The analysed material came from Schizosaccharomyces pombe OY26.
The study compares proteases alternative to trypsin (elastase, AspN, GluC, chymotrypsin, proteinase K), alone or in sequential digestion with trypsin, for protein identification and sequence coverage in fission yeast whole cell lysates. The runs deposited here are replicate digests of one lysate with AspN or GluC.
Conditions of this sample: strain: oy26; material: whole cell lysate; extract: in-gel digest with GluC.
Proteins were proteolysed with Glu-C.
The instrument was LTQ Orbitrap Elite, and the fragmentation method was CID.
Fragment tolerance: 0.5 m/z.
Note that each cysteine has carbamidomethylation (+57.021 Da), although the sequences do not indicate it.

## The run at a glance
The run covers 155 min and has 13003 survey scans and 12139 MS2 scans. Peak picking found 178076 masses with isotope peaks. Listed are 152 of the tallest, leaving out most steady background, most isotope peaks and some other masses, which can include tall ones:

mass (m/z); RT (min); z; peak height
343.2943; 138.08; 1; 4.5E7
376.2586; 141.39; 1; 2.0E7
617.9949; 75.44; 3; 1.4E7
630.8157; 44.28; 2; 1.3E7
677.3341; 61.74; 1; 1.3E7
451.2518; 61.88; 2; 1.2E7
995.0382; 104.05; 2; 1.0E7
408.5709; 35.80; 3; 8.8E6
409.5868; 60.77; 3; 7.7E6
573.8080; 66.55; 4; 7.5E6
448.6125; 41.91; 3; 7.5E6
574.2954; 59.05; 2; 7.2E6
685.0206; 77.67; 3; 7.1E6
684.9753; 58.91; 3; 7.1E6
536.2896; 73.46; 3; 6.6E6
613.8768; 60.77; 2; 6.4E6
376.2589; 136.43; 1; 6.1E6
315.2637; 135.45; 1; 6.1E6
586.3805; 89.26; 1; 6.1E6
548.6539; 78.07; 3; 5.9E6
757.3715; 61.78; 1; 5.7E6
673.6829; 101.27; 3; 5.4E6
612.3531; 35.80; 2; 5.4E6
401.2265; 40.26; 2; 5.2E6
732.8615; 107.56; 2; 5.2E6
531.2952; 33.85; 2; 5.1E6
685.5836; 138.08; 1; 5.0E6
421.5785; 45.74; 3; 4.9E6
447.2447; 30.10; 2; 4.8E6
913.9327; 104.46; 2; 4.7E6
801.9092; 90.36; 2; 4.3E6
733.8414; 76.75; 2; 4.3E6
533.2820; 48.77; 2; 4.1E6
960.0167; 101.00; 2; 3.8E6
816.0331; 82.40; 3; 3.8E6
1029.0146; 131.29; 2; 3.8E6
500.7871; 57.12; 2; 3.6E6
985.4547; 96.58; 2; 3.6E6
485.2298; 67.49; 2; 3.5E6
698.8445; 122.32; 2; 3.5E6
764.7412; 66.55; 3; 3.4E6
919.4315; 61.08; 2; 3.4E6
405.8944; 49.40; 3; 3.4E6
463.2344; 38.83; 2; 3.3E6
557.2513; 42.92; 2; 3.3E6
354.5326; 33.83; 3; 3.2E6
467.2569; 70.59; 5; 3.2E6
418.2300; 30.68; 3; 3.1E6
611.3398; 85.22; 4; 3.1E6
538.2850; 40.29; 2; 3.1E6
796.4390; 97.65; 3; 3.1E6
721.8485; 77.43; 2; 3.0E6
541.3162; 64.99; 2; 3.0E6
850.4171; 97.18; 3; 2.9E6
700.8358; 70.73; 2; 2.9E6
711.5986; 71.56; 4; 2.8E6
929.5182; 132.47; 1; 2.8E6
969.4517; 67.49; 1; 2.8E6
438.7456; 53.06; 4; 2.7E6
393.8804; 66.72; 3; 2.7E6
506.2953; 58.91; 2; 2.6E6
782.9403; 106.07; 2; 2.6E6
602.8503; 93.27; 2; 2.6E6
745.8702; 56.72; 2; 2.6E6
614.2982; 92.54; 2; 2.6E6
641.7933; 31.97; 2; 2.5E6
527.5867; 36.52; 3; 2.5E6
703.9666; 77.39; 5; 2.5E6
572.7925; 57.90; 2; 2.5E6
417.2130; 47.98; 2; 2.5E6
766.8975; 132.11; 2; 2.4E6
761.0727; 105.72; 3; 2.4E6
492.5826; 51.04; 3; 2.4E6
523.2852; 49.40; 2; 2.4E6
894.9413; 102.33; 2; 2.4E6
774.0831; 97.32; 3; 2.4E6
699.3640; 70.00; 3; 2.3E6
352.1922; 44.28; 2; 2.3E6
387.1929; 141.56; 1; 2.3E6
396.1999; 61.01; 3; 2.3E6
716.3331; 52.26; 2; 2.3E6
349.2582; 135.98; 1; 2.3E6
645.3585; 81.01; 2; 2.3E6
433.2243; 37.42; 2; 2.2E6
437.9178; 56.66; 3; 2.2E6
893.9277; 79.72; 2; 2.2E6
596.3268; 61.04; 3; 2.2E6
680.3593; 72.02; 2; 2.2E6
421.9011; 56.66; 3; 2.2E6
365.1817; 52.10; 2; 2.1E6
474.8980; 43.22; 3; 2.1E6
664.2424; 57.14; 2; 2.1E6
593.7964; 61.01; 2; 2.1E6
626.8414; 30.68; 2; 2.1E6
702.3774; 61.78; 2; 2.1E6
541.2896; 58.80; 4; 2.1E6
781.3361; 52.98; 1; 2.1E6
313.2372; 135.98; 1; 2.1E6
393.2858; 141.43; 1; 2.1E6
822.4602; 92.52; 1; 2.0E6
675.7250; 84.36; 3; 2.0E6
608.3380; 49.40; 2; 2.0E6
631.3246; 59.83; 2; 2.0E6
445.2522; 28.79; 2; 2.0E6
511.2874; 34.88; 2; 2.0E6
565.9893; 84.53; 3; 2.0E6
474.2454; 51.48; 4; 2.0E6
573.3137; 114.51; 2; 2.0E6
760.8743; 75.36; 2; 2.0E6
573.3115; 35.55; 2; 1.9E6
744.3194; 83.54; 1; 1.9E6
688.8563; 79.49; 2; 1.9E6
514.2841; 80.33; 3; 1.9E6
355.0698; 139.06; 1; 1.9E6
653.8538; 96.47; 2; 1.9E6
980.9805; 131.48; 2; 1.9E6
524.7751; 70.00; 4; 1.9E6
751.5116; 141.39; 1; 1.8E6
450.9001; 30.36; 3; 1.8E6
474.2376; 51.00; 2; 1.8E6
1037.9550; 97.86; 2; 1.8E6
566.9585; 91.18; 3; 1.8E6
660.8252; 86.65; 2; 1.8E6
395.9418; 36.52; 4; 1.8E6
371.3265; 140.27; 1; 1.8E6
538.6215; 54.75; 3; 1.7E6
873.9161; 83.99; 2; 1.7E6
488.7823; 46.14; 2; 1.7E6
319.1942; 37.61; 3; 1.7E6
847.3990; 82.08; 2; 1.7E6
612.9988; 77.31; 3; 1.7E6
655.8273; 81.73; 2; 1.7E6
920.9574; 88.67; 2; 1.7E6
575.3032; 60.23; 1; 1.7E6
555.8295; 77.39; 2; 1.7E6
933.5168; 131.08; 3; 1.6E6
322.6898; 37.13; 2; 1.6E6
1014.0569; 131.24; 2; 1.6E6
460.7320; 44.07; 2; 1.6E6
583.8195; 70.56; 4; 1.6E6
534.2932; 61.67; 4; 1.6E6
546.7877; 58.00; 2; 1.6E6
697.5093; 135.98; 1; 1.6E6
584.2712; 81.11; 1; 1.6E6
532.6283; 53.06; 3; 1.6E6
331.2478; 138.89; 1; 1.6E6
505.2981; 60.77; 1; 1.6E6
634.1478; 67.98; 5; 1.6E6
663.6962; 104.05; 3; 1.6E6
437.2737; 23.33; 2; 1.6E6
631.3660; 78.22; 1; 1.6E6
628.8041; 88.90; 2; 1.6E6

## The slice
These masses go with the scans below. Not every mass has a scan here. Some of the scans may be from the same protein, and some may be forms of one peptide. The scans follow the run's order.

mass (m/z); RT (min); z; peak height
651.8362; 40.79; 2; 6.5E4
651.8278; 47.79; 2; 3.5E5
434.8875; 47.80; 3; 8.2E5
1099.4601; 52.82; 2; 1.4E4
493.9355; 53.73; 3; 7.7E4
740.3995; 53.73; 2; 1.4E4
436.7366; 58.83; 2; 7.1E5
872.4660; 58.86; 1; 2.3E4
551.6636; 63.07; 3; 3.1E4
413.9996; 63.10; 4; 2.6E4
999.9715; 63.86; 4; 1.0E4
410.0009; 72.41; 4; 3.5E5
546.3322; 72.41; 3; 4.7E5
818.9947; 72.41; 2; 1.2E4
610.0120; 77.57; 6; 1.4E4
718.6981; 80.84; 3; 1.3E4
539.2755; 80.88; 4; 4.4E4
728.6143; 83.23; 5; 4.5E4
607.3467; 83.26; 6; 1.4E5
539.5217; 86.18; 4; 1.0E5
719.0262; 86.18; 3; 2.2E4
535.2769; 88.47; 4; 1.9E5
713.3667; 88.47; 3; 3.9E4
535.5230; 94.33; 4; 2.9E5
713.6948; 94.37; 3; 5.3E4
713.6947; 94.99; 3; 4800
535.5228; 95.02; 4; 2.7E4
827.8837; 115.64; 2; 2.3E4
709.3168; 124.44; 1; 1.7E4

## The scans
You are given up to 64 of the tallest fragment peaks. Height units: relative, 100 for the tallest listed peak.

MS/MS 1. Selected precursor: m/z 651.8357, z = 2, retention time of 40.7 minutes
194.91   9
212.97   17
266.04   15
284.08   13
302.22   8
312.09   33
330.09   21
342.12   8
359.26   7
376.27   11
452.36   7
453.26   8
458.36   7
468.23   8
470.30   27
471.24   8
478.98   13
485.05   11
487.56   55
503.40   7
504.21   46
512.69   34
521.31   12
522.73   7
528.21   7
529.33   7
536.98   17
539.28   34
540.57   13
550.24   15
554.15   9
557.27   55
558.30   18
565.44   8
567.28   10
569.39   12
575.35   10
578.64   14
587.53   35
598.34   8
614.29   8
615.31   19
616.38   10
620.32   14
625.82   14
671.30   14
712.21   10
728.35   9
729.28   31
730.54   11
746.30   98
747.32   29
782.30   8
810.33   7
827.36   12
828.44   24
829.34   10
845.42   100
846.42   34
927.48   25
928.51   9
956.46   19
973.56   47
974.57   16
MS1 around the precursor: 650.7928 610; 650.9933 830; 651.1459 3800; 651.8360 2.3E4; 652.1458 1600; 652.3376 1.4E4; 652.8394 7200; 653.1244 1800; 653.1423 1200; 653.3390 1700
Marked peaks: 845.42 [y9], 746.30 [y8], 557.27 [b5], 487.56 [y10 2+], 973.56 [y10], 504.21 [y5], 587.53 [y12 2+], 846.42 [y9 isotope], 539.28 [b5-H2O], 312.09 [b3-H2O], 729.28 [y8-NH3], 747.32 [y8 isotope], 927.48 [b9], 330.09 [b3], 956.46 [y10-NH3], 558.30 [b5 isotope], 536.98 [y11 2+], 212.97 [b2-H2O], 974.57 [y10 isotope], 671.30 [b6], 827.36 [y9-H2O], 575.35 [y6], 928.51 [b9 isotope], 728.35 [b7], 782.30 [b8-NH3], 302.22 [a3], 614.29 [y7-H2O], 529.33 [a5], 458.36 [b4]
Top hit: (+42.01)-STVKVNGAKNGGE
Chance of being right: 0.99

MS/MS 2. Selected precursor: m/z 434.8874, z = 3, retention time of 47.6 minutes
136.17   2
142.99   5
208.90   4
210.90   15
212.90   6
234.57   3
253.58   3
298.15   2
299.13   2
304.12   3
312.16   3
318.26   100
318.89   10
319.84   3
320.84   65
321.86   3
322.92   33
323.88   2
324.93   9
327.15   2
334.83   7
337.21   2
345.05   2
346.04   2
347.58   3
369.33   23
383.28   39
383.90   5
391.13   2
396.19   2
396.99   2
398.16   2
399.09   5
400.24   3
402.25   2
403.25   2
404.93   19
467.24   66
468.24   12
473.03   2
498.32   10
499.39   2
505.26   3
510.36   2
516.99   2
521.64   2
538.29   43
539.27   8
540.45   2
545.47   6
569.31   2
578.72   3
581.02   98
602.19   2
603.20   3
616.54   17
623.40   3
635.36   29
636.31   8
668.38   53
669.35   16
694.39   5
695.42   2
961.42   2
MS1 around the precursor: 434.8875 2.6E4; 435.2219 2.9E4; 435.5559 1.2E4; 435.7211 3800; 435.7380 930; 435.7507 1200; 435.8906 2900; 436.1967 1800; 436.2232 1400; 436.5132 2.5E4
Marked peaks: 318.26 [y5 2+], 581.02 [y9 2+], 467.24 [y3], 668.38 [b6], 538.29 [y4], 383.28 [b7 2+], 635.36 [y5], 616.54 [y10 2+], 669.35 [b6 isotope], 468.24 [y3 isotope], 539.27 [y4 isotope], 636.31 [y5 isotope], 334.83 [b6 2+], 545.47 [y8 2+], 142.99 [b2], 505.26 [b5], 304.12 [y2], 136.17 [imm(Y)], 961.42 [y7]
Top hit: AAAKYYPAYRE
Chance of being right: 0.99

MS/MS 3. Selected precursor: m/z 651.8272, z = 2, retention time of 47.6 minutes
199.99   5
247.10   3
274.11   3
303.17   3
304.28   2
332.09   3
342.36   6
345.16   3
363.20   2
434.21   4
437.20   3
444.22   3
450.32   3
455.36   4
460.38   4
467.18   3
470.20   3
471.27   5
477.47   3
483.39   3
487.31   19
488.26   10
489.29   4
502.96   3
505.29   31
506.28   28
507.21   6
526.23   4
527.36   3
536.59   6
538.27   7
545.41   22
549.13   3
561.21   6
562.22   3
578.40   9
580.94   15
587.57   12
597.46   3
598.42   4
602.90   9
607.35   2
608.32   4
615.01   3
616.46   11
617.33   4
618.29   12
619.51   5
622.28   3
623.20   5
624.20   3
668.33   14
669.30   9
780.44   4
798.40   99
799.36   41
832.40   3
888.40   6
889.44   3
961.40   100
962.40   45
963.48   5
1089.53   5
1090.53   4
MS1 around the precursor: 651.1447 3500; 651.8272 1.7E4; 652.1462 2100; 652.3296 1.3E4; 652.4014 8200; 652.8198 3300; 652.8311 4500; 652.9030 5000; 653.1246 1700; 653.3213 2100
Same neutral mass as scan 2, at another charge and at about the same time. Shared peaks include scan 2's b5, b6, y3, y4, y7, y8 2+, y9 2+ and y10 2+.
Marked peaks: 961.40 [y7], 798.40 [y6], 962.40 [y7 isotope], 799.36 [y6 isotope], 505.29 [b5], 545.41 [y8 2+], 487.31 [b5-H2O], 580.94 [y9 2+], 668.33 [b6], 618.29 [y5-NH3], 616.46 [y10 2+], 578.40 [b10 2+], 538.27 [y4], 342.36 [b4], 1089.53 [y8], 780.44 [y6-H2O], 1090.53 [y8 isotope], 467.18 [y3]
Top hit: AAAKYYPAYRE
Chance of being right: 0.99

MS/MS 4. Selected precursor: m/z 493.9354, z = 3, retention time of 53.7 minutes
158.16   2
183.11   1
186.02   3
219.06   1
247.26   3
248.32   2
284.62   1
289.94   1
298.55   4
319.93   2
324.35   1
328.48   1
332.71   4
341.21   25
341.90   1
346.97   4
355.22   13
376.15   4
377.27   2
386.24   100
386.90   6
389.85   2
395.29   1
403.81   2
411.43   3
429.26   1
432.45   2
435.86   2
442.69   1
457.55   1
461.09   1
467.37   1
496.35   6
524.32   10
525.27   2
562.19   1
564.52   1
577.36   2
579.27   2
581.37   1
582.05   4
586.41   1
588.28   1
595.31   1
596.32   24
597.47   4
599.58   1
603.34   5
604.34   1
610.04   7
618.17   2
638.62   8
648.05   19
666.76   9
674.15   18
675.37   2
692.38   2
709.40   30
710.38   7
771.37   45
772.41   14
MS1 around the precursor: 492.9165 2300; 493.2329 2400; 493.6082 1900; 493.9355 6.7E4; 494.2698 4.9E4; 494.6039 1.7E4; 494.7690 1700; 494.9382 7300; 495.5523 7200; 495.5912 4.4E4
Marked peaks: 386.24 [y7 2+], 771.37 [y7], 709.40 [b7], 596.32 [b6], 648.05 [y12 2+], 772.41 [y7 isotope], 355.22 [b7 2+], 638.62 [b12 2+], 710.38 [b7 isotope], 603.34 [y5], 298.55 [b6 2+], 582.05 [b11 2+], 597.47 [b6 isotope], 186.02 [b2], 525.27 [b5], 158.16 [a2], 604.34 [y5 isotope]
Top hit: NAPKNALPAERIAD
Chance of being right: 0.99

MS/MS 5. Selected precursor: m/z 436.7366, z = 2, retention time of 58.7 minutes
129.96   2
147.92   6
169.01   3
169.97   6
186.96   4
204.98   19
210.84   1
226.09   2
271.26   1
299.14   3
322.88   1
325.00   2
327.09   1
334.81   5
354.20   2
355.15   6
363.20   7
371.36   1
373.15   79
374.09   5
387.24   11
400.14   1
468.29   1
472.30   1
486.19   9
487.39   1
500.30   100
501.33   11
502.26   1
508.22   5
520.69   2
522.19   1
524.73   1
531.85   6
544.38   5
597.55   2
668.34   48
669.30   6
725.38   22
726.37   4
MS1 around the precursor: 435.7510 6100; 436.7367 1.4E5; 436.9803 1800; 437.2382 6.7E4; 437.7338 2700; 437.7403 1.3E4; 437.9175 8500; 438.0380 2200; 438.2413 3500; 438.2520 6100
Marked peaks: 500.30 [b4], 373.15 [y4], 668.34 [b6], 725.38 [b7], 204.98 [y2], 501.33 [b4 isotope], 387.24 [b3], 486.19 [y5], 363.20 [b7 2+], 147.92 [y1], 355.15 [y4-H2O], 669.30 [b6 isotope], 374.09 [y4 isotope], 334.81 [b6 2+], 186.96 [y2-H2O], 726.37 [b7 isotope], 299.14 [b5 2+], 487.39 [y5 isotope]
Top hit: RMVLPAGE
Chance of being right: 0.99

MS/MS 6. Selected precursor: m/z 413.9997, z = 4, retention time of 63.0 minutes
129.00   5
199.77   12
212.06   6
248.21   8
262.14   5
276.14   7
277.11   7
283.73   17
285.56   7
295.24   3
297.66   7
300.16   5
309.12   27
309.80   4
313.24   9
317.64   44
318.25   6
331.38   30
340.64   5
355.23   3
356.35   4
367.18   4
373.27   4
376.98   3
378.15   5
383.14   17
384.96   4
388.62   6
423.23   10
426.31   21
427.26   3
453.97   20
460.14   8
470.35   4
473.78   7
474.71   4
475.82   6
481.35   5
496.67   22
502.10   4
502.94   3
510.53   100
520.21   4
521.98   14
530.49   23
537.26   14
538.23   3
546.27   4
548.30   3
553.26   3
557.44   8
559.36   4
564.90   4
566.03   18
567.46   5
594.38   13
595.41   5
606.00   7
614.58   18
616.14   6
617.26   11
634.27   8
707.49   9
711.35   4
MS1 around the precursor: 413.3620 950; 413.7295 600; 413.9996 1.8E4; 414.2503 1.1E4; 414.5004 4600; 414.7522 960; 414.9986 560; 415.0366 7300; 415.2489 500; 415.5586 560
Marked peaks: 510.53 [b10 2+], 317.64 [y5 2+], 530.49 [y9 2+], 426.31 [b4], 453.97 [b9 2+], 566.03 [y10 2+], 614.58 [y11 2+], 537.26 [y4], 594.38 [b6], 617.26 [y5-NH3], 423.23 [y3], 313.24 [b3], 707.49 [b7], 634.27 [y5], 473.78 [y8 2+], 276.14 [y2], 595.41 [b6 isotope], 520.21 [y4-NH3], 295.24 [b3-H2O], 538.23 [y4 isotope], 427.26 [b4 isotope]
Top hit: AKLLPAIKAIPNM(+15.99)KE
Chance of being right: 0.99

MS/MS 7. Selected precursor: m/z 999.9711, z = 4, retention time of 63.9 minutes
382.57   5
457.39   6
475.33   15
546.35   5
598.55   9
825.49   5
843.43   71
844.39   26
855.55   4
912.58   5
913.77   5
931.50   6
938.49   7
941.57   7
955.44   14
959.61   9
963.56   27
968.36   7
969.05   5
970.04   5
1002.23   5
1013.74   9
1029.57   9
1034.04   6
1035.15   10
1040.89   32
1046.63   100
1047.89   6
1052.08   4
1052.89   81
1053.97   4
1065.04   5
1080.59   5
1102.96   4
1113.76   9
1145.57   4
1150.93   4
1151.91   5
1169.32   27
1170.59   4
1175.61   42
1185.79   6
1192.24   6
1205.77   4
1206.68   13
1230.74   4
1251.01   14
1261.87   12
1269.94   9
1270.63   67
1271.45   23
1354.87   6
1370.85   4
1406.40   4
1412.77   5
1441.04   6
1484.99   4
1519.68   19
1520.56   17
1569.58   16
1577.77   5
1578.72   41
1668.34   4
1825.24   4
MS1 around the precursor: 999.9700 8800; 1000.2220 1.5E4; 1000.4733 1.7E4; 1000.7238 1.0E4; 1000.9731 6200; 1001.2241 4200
Marked peaks: none made
Top hit: no reliable match

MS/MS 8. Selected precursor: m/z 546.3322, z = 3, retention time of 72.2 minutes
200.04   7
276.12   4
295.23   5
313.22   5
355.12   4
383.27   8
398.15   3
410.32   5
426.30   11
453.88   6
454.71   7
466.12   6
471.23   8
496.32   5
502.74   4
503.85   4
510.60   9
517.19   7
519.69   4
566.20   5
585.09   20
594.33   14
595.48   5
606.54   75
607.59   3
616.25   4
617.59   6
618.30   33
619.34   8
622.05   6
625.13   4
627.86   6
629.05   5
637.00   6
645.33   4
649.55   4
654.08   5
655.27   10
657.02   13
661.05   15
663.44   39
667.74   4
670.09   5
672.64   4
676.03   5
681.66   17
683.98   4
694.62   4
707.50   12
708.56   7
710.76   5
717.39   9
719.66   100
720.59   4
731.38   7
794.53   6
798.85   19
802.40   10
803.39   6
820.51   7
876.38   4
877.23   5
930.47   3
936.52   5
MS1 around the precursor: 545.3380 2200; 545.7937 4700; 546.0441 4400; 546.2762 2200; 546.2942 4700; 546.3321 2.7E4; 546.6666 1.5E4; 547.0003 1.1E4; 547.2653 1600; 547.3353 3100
Relative to scan 6, the neutral mass is about 15.99 Da lighter. Shared peaks include scan 6's b3, b4, b6, b7, b9 2+, b10 2+ and y2. Moved by the same mass, divided by the ion's charge: scan 6's y5 to 618.30, y11 2+ to 606.54.
Marked peaks: 719.66 [y13 2+], 606.54 [y11 2+], 618.30 [y5], 681.66 [b13 2+], 594.33 [b6], 707.50 [b7], 426.30 [b4], 802.40 [y7], 510.60 [b10 2+], 619.34 [y5 isotope], 708.56 [b7 isotope], 731.38 [y6], 200.04 [b2], 453.88 [b9 2+], 803.39 [y7 isotope], 313.22 [b3], 295.23 [b3-H2O], 595.48 [b6 isotope], 276.12 [y2], 930.47 [y8]
Top hit: AKLLPAIKAIPNMKE
Chance of being right: 0.99

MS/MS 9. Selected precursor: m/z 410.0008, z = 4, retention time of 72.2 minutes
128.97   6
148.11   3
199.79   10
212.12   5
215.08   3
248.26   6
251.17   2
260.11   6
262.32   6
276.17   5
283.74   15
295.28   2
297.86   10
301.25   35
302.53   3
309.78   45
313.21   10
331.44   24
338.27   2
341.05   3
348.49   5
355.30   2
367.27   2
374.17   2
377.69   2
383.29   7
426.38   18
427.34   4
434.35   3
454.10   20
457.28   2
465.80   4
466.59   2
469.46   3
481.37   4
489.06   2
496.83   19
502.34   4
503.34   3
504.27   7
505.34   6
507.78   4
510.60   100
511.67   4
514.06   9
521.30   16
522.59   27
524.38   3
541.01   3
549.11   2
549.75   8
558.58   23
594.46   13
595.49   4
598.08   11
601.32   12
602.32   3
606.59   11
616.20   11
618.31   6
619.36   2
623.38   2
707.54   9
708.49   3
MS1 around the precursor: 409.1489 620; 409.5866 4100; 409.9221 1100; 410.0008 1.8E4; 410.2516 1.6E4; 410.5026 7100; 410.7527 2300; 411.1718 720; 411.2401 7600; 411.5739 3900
Same neutral mass as scan 8, at another charge and at about the same time. Shared peaks include scan 8's b4, b6, b7, b9 2+, b10 2+, y2, y5 and y11 2+.
Marked peaks: 510.60 [b10 2+], 309.78 [y5 2+], 522.59 [y9 2+], 454.10 [b9 2+], 426.38 [b4], 521.30 [y4], 594.46 [b6], 601.32 [y5-NH3], 616.20 [b12 2+], 606.59 [y11 2+], 313.21 [b3], 297.86 [b6 2+], 707.54 [b7], 504.27 [y4-NH3], 618.31 [y5], 276.17 [y2], 427.34 [b4 isotope], 465.80 [y8 2+], 595.49 [b6 isotope], 602.32 [y5-NH3 isotope], 708.49 [b7 isotope], 148.11 [y1], 295.28 [b3-H2O], 619.36 [y5 isotope]
Top hit: AKLLPAIKAIPNMKE
Chance of being right: 0.99

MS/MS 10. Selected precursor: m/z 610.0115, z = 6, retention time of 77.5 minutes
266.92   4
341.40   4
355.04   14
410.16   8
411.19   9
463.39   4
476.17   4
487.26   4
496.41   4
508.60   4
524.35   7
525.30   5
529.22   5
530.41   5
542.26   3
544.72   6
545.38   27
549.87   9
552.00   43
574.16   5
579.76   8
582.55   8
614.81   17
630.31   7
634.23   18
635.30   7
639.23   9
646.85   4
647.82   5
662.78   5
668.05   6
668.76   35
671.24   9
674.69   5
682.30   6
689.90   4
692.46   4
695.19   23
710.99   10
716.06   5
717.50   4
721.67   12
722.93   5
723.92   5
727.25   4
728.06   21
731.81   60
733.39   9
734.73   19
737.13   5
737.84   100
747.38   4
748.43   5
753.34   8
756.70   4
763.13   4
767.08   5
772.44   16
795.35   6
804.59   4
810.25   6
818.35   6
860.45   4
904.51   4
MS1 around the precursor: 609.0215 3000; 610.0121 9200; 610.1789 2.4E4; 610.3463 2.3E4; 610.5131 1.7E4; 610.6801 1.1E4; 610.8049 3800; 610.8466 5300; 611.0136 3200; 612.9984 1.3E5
Marked peaks: 731.81 [b14 2+], 668.76 [b19 3+], 634.23 [y5], 772.44 [b22 3+], 411.19 [b4], 635.30 [y5 isotope], 818.35 [y7], 747.38 [y6]
Top hit: NAPKNALPAERIADQKAVDAKLLPAIKAIPNM(+15.99)KE
Chance of being right: 0.90

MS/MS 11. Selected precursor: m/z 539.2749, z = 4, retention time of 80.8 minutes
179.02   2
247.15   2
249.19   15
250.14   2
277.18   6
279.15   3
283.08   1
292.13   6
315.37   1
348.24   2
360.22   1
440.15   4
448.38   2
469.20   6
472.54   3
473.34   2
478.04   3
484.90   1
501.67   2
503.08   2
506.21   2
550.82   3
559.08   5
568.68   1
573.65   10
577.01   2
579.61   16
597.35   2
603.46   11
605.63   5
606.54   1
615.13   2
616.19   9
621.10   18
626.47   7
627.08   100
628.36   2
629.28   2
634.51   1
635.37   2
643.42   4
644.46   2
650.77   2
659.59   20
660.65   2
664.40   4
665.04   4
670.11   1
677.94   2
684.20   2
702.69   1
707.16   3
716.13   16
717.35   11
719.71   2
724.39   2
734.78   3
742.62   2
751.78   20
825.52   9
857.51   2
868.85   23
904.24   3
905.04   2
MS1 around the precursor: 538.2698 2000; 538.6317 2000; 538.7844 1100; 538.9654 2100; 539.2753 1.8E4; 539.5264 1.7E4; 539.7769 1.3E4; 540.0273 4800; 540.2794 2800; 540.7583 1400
Marked peaks: 627.08 [y17 3+], 868.85 [y15 2+], 659.59 [y11 2+], 751.78 [y13 2+], 579.61 [y15 3+], 716.13 [y12 2+], 249.19 [a2], 603.46 [y16 3+], 616.19 [y10 2+], 559.08 [y9 2+], 904.24 [y16 2+], 857.51 [b16 2+]
Top hit: YLAASFALSNGDRPHLM(+15.99)KF
Chance of being right: 0.99

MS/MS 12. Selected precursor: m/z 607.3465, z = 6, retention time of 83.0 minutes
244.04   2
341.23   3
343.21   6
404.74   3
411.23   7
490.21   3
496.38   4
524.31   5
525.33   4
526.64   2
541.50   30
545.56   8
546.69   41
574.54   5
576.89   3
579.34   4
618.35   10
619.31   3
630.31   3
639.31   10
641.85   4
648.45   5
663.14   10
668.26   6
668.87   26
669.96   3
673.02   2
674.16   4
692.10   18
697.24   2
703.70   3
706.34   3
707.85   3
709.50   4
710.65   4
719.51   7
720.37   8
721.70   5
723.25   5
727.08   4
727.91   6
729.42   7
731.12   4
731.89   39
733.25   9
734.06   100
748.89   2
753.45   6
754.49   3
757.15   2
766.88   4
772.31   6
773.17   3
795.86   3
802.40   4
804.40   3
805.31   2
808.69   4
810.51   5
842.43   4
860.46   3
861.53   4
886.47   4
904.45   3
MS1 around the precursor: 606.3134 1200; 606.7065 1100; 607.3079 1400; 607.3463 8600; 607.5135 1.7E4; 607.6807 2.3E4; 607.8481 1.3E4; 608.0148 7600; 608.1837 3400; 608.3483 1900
Compared with scan 10, this peptide measures about 15.99 Da lighter. The peaks in common include that scan's b4 and b14 2+. Shifted by that mass: that scan's y5 to 618.35, y7 to 802.40.
Marked peaks: 731.89 [b14 2+], 692.10 [b20 3+], 618.35 [y5], 663.14 [y12 2+], 411.23 [b4], 709.50 [b7], 802.40 [y7], 619.31 [y5 isotope]
Top hit: NAPKNALPAERIADQKAVDAKLLPAIKAIPNMKE
Chance of being right: 0.98

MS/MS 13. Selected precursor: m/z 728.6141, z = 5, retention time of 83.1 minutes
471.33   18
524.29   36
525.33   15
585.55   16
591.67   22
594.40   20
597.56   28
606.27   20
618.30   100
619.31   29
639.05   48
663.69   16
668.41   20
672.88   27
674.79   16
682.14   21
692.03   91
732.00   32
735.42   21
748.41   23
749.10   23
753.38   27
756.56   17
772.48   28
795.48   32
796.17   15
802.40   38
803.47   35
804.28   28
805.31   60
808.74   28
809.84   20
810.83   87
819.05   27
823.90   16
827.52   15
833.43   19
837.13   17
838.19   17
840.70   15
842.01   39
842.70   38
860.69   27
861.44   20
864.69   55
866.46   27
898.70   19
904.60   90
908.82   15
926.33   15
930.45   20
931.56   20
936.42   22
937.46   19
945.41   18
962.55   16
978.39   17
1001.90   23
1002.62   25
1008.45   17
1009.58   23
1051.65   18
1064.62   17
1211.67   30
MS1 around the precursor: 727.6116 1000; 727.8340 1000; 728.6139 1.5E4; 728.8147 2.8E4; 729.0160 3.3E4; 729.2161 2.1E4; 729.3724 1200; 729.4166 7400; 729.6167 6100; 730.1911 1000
Relative to scan 8, this peptide measures about 2002.06 Da heavier. The peaks in common include scan 8's y5, y7 and y8.
Marked peaks: 618.30 [y5], 842.70 [b24 3+], 802.40 [y7], 795.48 [b15 2+], 1211.67 [y11], 619.31 [y5 isotope], 930.45 [y8], 926.33 [y17 2+]
Top hit: NAPKNALPAERIADQKAVDAKLLPAIKAIPNMKE
Chance of being right: 0.90

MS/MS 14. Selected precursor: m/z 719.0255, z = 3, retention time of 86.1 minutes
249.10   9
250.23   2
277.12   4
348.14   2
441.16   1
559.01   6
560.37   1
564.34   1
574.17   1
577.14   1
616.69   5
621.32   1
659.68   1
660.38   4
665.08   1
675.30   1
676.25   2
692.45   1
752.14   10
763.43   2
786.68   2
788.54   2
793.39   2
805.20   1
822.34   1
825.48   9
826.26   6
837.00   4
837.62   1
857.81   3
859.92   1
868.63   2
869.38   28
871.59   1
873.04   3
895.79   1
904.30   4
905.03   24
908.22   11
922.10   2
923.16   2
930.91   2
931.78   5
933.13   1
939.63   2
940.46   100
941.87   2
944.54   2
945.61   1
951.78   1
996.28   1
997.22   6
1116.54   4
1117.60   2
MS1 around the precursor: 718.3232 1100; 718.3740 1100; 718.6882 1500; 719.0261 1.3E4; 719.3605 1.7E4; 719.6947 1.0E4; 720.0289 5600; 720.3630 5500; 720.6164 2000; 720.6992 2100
Against scan 11, the neutral mass is about 0.98 Da heavier. Recurring here: that scan's b16 2+, y9 2+, y13 2+ and y16 2+.
Marked peaks: 869.38 [y15 2+], 752.14 [y13 2+], 825.48 [y14 2+], 249.10 [a2], 559.01 [y9 2+], 1116.54 [y9], 904.30 [y16 2+], 857.81 [b16 2+], 1117.60 [y9 isotope], 348.14 [b3], 944.54 [y7], 945.61 [y7 isotope]
Top hit: YLAASFALSN(+0.98)GDRPHLM(+15.99)KF
Chance of being right: 0.95

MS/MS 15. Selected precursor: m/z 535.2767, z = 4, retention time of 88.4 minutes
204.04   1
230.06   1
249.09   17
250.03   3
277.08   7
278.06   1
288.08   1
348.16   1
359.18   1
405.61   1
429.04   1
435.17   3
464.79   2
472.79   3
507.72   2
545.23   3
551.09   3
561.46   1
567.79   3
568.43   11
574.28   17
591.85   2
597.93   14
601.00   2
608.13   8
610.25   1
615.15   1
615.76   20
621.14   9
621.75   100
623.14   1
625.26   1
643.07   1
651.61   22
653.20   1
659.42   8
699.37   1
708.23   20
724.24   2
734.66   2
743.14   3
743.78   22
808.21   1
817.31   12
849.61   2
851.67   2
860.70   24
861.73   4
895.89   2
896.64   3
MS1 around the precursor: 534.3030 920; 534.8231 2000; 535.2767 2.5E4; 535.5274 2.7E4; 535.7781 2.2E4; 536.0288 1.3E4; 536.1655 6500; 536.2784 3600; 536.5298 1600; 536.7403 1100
Against scan 11, the neutral mass is about 15.99 Da lighter. Shifted by that mass, divided by the ion's charge: scan 11's y9 2+ to 551.09, y10 2+ to 608.13, y11 2+ to 651.61, y12 2+ to 708.23, y13 2+ to 743.78.
Marked peaks: 621.75 [y17 3+], 860.70 [y15 2+], 651.61 [y11 2+], 743.78 [y13 2+], 708.23 [y12 2+], 574.28 [y15 3+], 249.09 [a2], 597.93 [y16 3+], 817.31 [y14 2+], 608.13 [y10 2+], 659.42 [y18 3+], 551.09 [y9 2+], 545.23 [y14 3+], 895.89 [y16 2+]
Top hit: YLAASFALSNGDRPHLMKF
Chance of being right: 0.99

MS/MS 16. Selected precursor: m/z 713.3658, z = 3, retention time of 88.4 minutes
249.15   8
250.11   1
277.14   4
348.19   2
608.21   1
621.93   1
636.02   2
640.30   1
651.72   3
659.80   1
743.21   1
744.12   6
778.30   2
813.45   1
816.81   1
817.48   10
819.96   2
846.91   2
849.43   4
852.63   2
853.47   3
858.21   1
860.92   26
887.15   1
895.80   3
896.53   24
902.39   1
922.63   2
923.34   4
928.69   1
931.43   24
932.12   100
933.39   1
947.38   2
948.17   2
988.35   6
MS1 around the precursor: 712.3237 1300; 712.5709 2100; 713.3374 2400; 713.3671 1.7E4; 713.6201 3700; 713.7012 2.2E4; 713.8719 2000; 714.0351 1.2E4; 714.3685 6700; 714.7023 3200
Same neutral mass as scan 15, at another charge and at about the same time. Shared peaks include scan 15's y11 2+, y15 2+ and y16 2+.
Marked peaks: 860.92 [y15 2+], 931.43 [y17 2+], 249.15 [a2], 988.35 [y18 2+], 651.72 [y11 2+], 895.80 [y16 2+]
Top hit: YLAASFALSNGDRPHLMKF
Chance of being right: 0.99

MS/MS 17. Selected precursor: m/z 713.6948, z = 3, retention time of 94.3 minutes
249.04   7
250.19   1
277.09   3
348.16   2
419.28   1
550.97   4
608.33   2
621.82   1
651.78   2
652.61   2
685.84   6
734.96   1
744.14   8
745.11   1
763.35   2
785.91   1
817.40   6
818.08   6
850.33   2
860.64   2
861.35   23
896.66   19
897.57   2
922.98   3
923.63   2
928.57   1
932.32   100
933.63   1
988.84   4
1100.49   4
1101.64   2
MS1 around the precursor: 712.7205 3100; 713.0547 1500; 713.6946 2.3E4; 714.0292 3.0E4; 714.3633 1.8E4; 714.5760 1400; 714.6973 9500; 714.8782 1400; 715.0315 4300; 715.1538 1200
Compared with scan 15, the neutral mass is about 0.98 Da heavier. Shared peaks include that scan's y9 2+, y11 2+, y13 2+ and y14 2+.
Marked peaks: 932.32 [y17 2+], 861.35 [y15 2+], 896.66 [y16 2+], 744.14 [y13 2+], 249.04 [a2], 817.40 [y14 2+], 988.84 [y18 2+], 1100.49 [y9], 550.97 [y9 2+], 922.98 [y17-H2O 2+], 651.78 [y11 2+], 1101.64 [y9 isotope]
Top hit: YLAASFALSN(+0.98)GDRPHLMKF
Chance of being right: 0.95

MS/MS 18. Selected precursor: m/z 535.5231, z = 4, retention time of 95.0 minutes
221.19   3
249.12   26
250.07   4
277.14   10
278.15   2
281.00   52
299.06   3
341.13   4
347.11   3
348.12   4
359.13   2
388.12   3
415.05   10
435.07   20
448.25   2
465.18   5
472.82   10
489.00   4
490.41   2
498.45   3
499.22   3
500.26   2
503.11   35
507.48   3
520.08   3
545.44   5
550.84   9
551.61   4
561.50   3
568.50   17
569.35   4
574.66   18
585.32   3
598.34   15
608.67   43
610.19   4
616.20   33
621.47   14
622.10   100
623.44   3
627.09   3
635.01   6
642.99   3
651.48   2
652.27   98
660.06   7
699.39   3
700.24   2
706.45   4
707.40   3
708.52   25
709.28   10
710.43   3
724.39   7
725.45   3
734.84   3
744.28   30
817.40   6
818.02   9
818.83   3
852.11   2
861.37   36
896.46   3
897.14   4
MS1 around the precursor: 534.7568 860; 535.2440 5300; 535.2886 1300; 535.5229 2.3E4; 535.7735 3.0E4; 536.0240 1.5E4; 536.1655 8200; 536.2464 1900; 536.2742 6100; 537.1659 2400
The same neutral mass as scan 17, in a different charge state. The peaks in common include that scan's y9 2+, y11 2+, y13 2+, y14 2+ and y15 2+.
Marked peaks: 622.10 [y17 3+], 652.27 [y11 2+], 608.67 [y10 2+], 861.37 [y15 2+], 616.20 [b17 3+], 744.28 [y13 2+], 249.12 [a2], 708.52 [y12 2+], 435.07 [y11 3+], 574.66 [y15 3+], 568.50 [y15-H2O 3+], 598.34 [y16 3+], 472.82 [y12 3+], 277.14 [b2], 550.84 [y9 2+], 724.39 [b7], 817.40 [y14 2+], 348.12 [b3], 725.45 [b7 isotope]
Top hit: YLAASFALSN(+0.98)GDRPHLMKF
Chance of being right: 0.85
Also possible: other - 0.15

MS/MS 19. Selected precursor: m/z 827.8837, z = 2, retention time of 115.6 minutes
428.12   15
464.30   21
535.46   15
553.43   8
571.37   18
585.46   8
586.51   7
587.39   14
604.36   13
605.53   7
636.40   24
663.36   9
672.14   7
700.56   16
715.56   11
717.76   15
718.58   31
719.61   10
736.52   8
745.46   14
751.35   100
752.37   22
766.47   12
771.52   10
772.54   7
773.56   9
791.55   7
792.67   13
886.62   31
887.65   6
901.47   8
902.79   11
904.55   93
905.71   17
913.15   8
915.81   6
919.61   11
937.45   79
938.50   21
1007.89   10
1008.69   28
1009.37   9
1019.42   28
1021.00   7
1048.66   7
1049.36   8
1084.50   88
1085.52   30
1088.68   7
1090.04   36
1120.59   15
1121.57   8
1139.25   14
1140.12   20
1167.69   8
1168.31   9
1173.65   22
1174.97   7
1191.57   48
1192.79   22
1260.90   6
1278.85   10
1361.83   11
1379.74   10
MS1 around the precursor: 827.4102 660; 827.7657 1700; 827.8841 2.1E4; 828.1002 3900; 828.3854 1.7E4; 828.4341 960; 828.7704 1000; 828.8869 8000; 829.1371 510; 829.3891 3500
Marked peaks: 751.35 [y7], 904.55 [b8], 1084.50 [y9], 937.45 [y8], 1191.57 [b11], 718.58 [b7], 1085.52 [y9 isotope], 1019.42 [b9], 636.40 [y6], 1173.65 [b11-H2O], 752.37 [y7 isotope], 464.30 [y4], 938.50 [y8 isotope], 571.37 [b6], 905.71 [b8 isotope], 1120.59 [b10], 719.61 [b7 isotope], 1379.74 [b13], 553.43 [b6-H2O], 1121.57 [b10 isotope]
Top hit: LAADSIFWDTASTQE
Chance of being right: 0.99

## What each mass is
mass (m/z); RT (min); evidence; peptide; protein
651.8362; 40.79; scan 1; (+42.01)-STVKVNGAKNGGE; rpl6
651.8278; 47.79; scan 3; AAAKYYPAYRE; rpl6
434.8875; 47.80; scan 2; AAAKYYPAYRE; rpl6
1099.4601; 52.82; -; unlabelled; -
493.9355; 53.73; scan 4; NAPKNALPAERIAD; rpl6
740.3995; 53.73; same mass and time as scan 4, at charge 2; NAPKNALPAERIAD; rpl6
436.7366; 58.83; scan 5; RMVLPAGE; rpl6
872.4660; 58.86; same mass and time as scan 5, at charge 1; RMVLPAGE; rpl6
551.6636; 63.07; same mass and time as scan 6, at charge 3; AKLLPAIKAIPNM(+15.99)KE; rpl6
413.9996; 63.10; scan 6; AKLLPAIKAIPNM(+15.99)KE; rpl6
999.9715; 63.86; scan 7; unlabelled; -
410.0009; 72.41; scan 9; AKLLPAIKAIPNMKE; rpl6
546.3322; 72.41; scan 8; AKLLPAIKAIPNMKE; rpl6
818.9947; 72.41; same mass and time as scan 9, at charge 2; AKLLPAIKAIPNMKE; rpl6
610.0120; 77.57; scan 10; NAPKNALPAERIADQKAVDAKLLPAIKAIPNM(+15.99)KE; rpl6
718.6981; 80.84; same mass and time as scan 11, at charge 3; YLAASFALSNGDRPHLM(+15.99)KF; rpl6
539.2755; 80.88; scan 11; YLAASFALSNGDRPHLM(+15.99)KF; rpl6
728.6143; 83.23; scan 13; NAPKNALPAERIADQKAVDAKLLPAIKAIPNMKE; rpl6
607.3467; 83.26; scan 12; NAPKNALPAERIADQKAVDAKLLPAIKAIPNMKE; rpl6
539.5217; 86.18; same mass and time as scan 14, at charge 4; YLAASFALSN(+0.98)GDRPHLM(+15.99)KF; rpl6
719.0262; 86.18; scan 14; YLAASFALSN(+0.98)GDRPHLM(+15.99)KF; rpl6
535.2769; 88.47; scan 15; YLAASFALSNGDRPHLMKF; rpl6
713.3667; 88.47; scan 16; YLAASFALSNGDRPHLMKF; rpl6
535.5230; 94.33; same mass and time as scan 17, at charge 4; YLAASFALSN(+0.98)GDRPHLMKF; rpl6
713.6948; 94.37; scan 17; YLAASFALSN(+0.98)GDRPHLMKF; rpl6
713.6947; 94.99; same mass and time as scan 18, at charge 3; YLAASFALSN(+0.98)GDRPHLMKF; rpl6
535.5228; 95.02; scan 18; YLAASFALSN(+0.98)GDRPHLMKF; rpl6
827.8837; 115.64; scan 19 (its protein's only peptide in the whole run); LAADSIFWDTASTQE; spd2 (rests on one peptide)
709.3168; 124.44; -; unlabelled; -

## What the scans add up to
- Scans 1, 2, 3, 4, 5, 6, 8, 9, 10, 11, 12, 13, 14, 15, 16, 17 and 18: 7 peptides of Large ribosomal subunit protein eL6 (rpl6, P79071). These scans cover residues 2-33 and 143-195 of its 195 residues.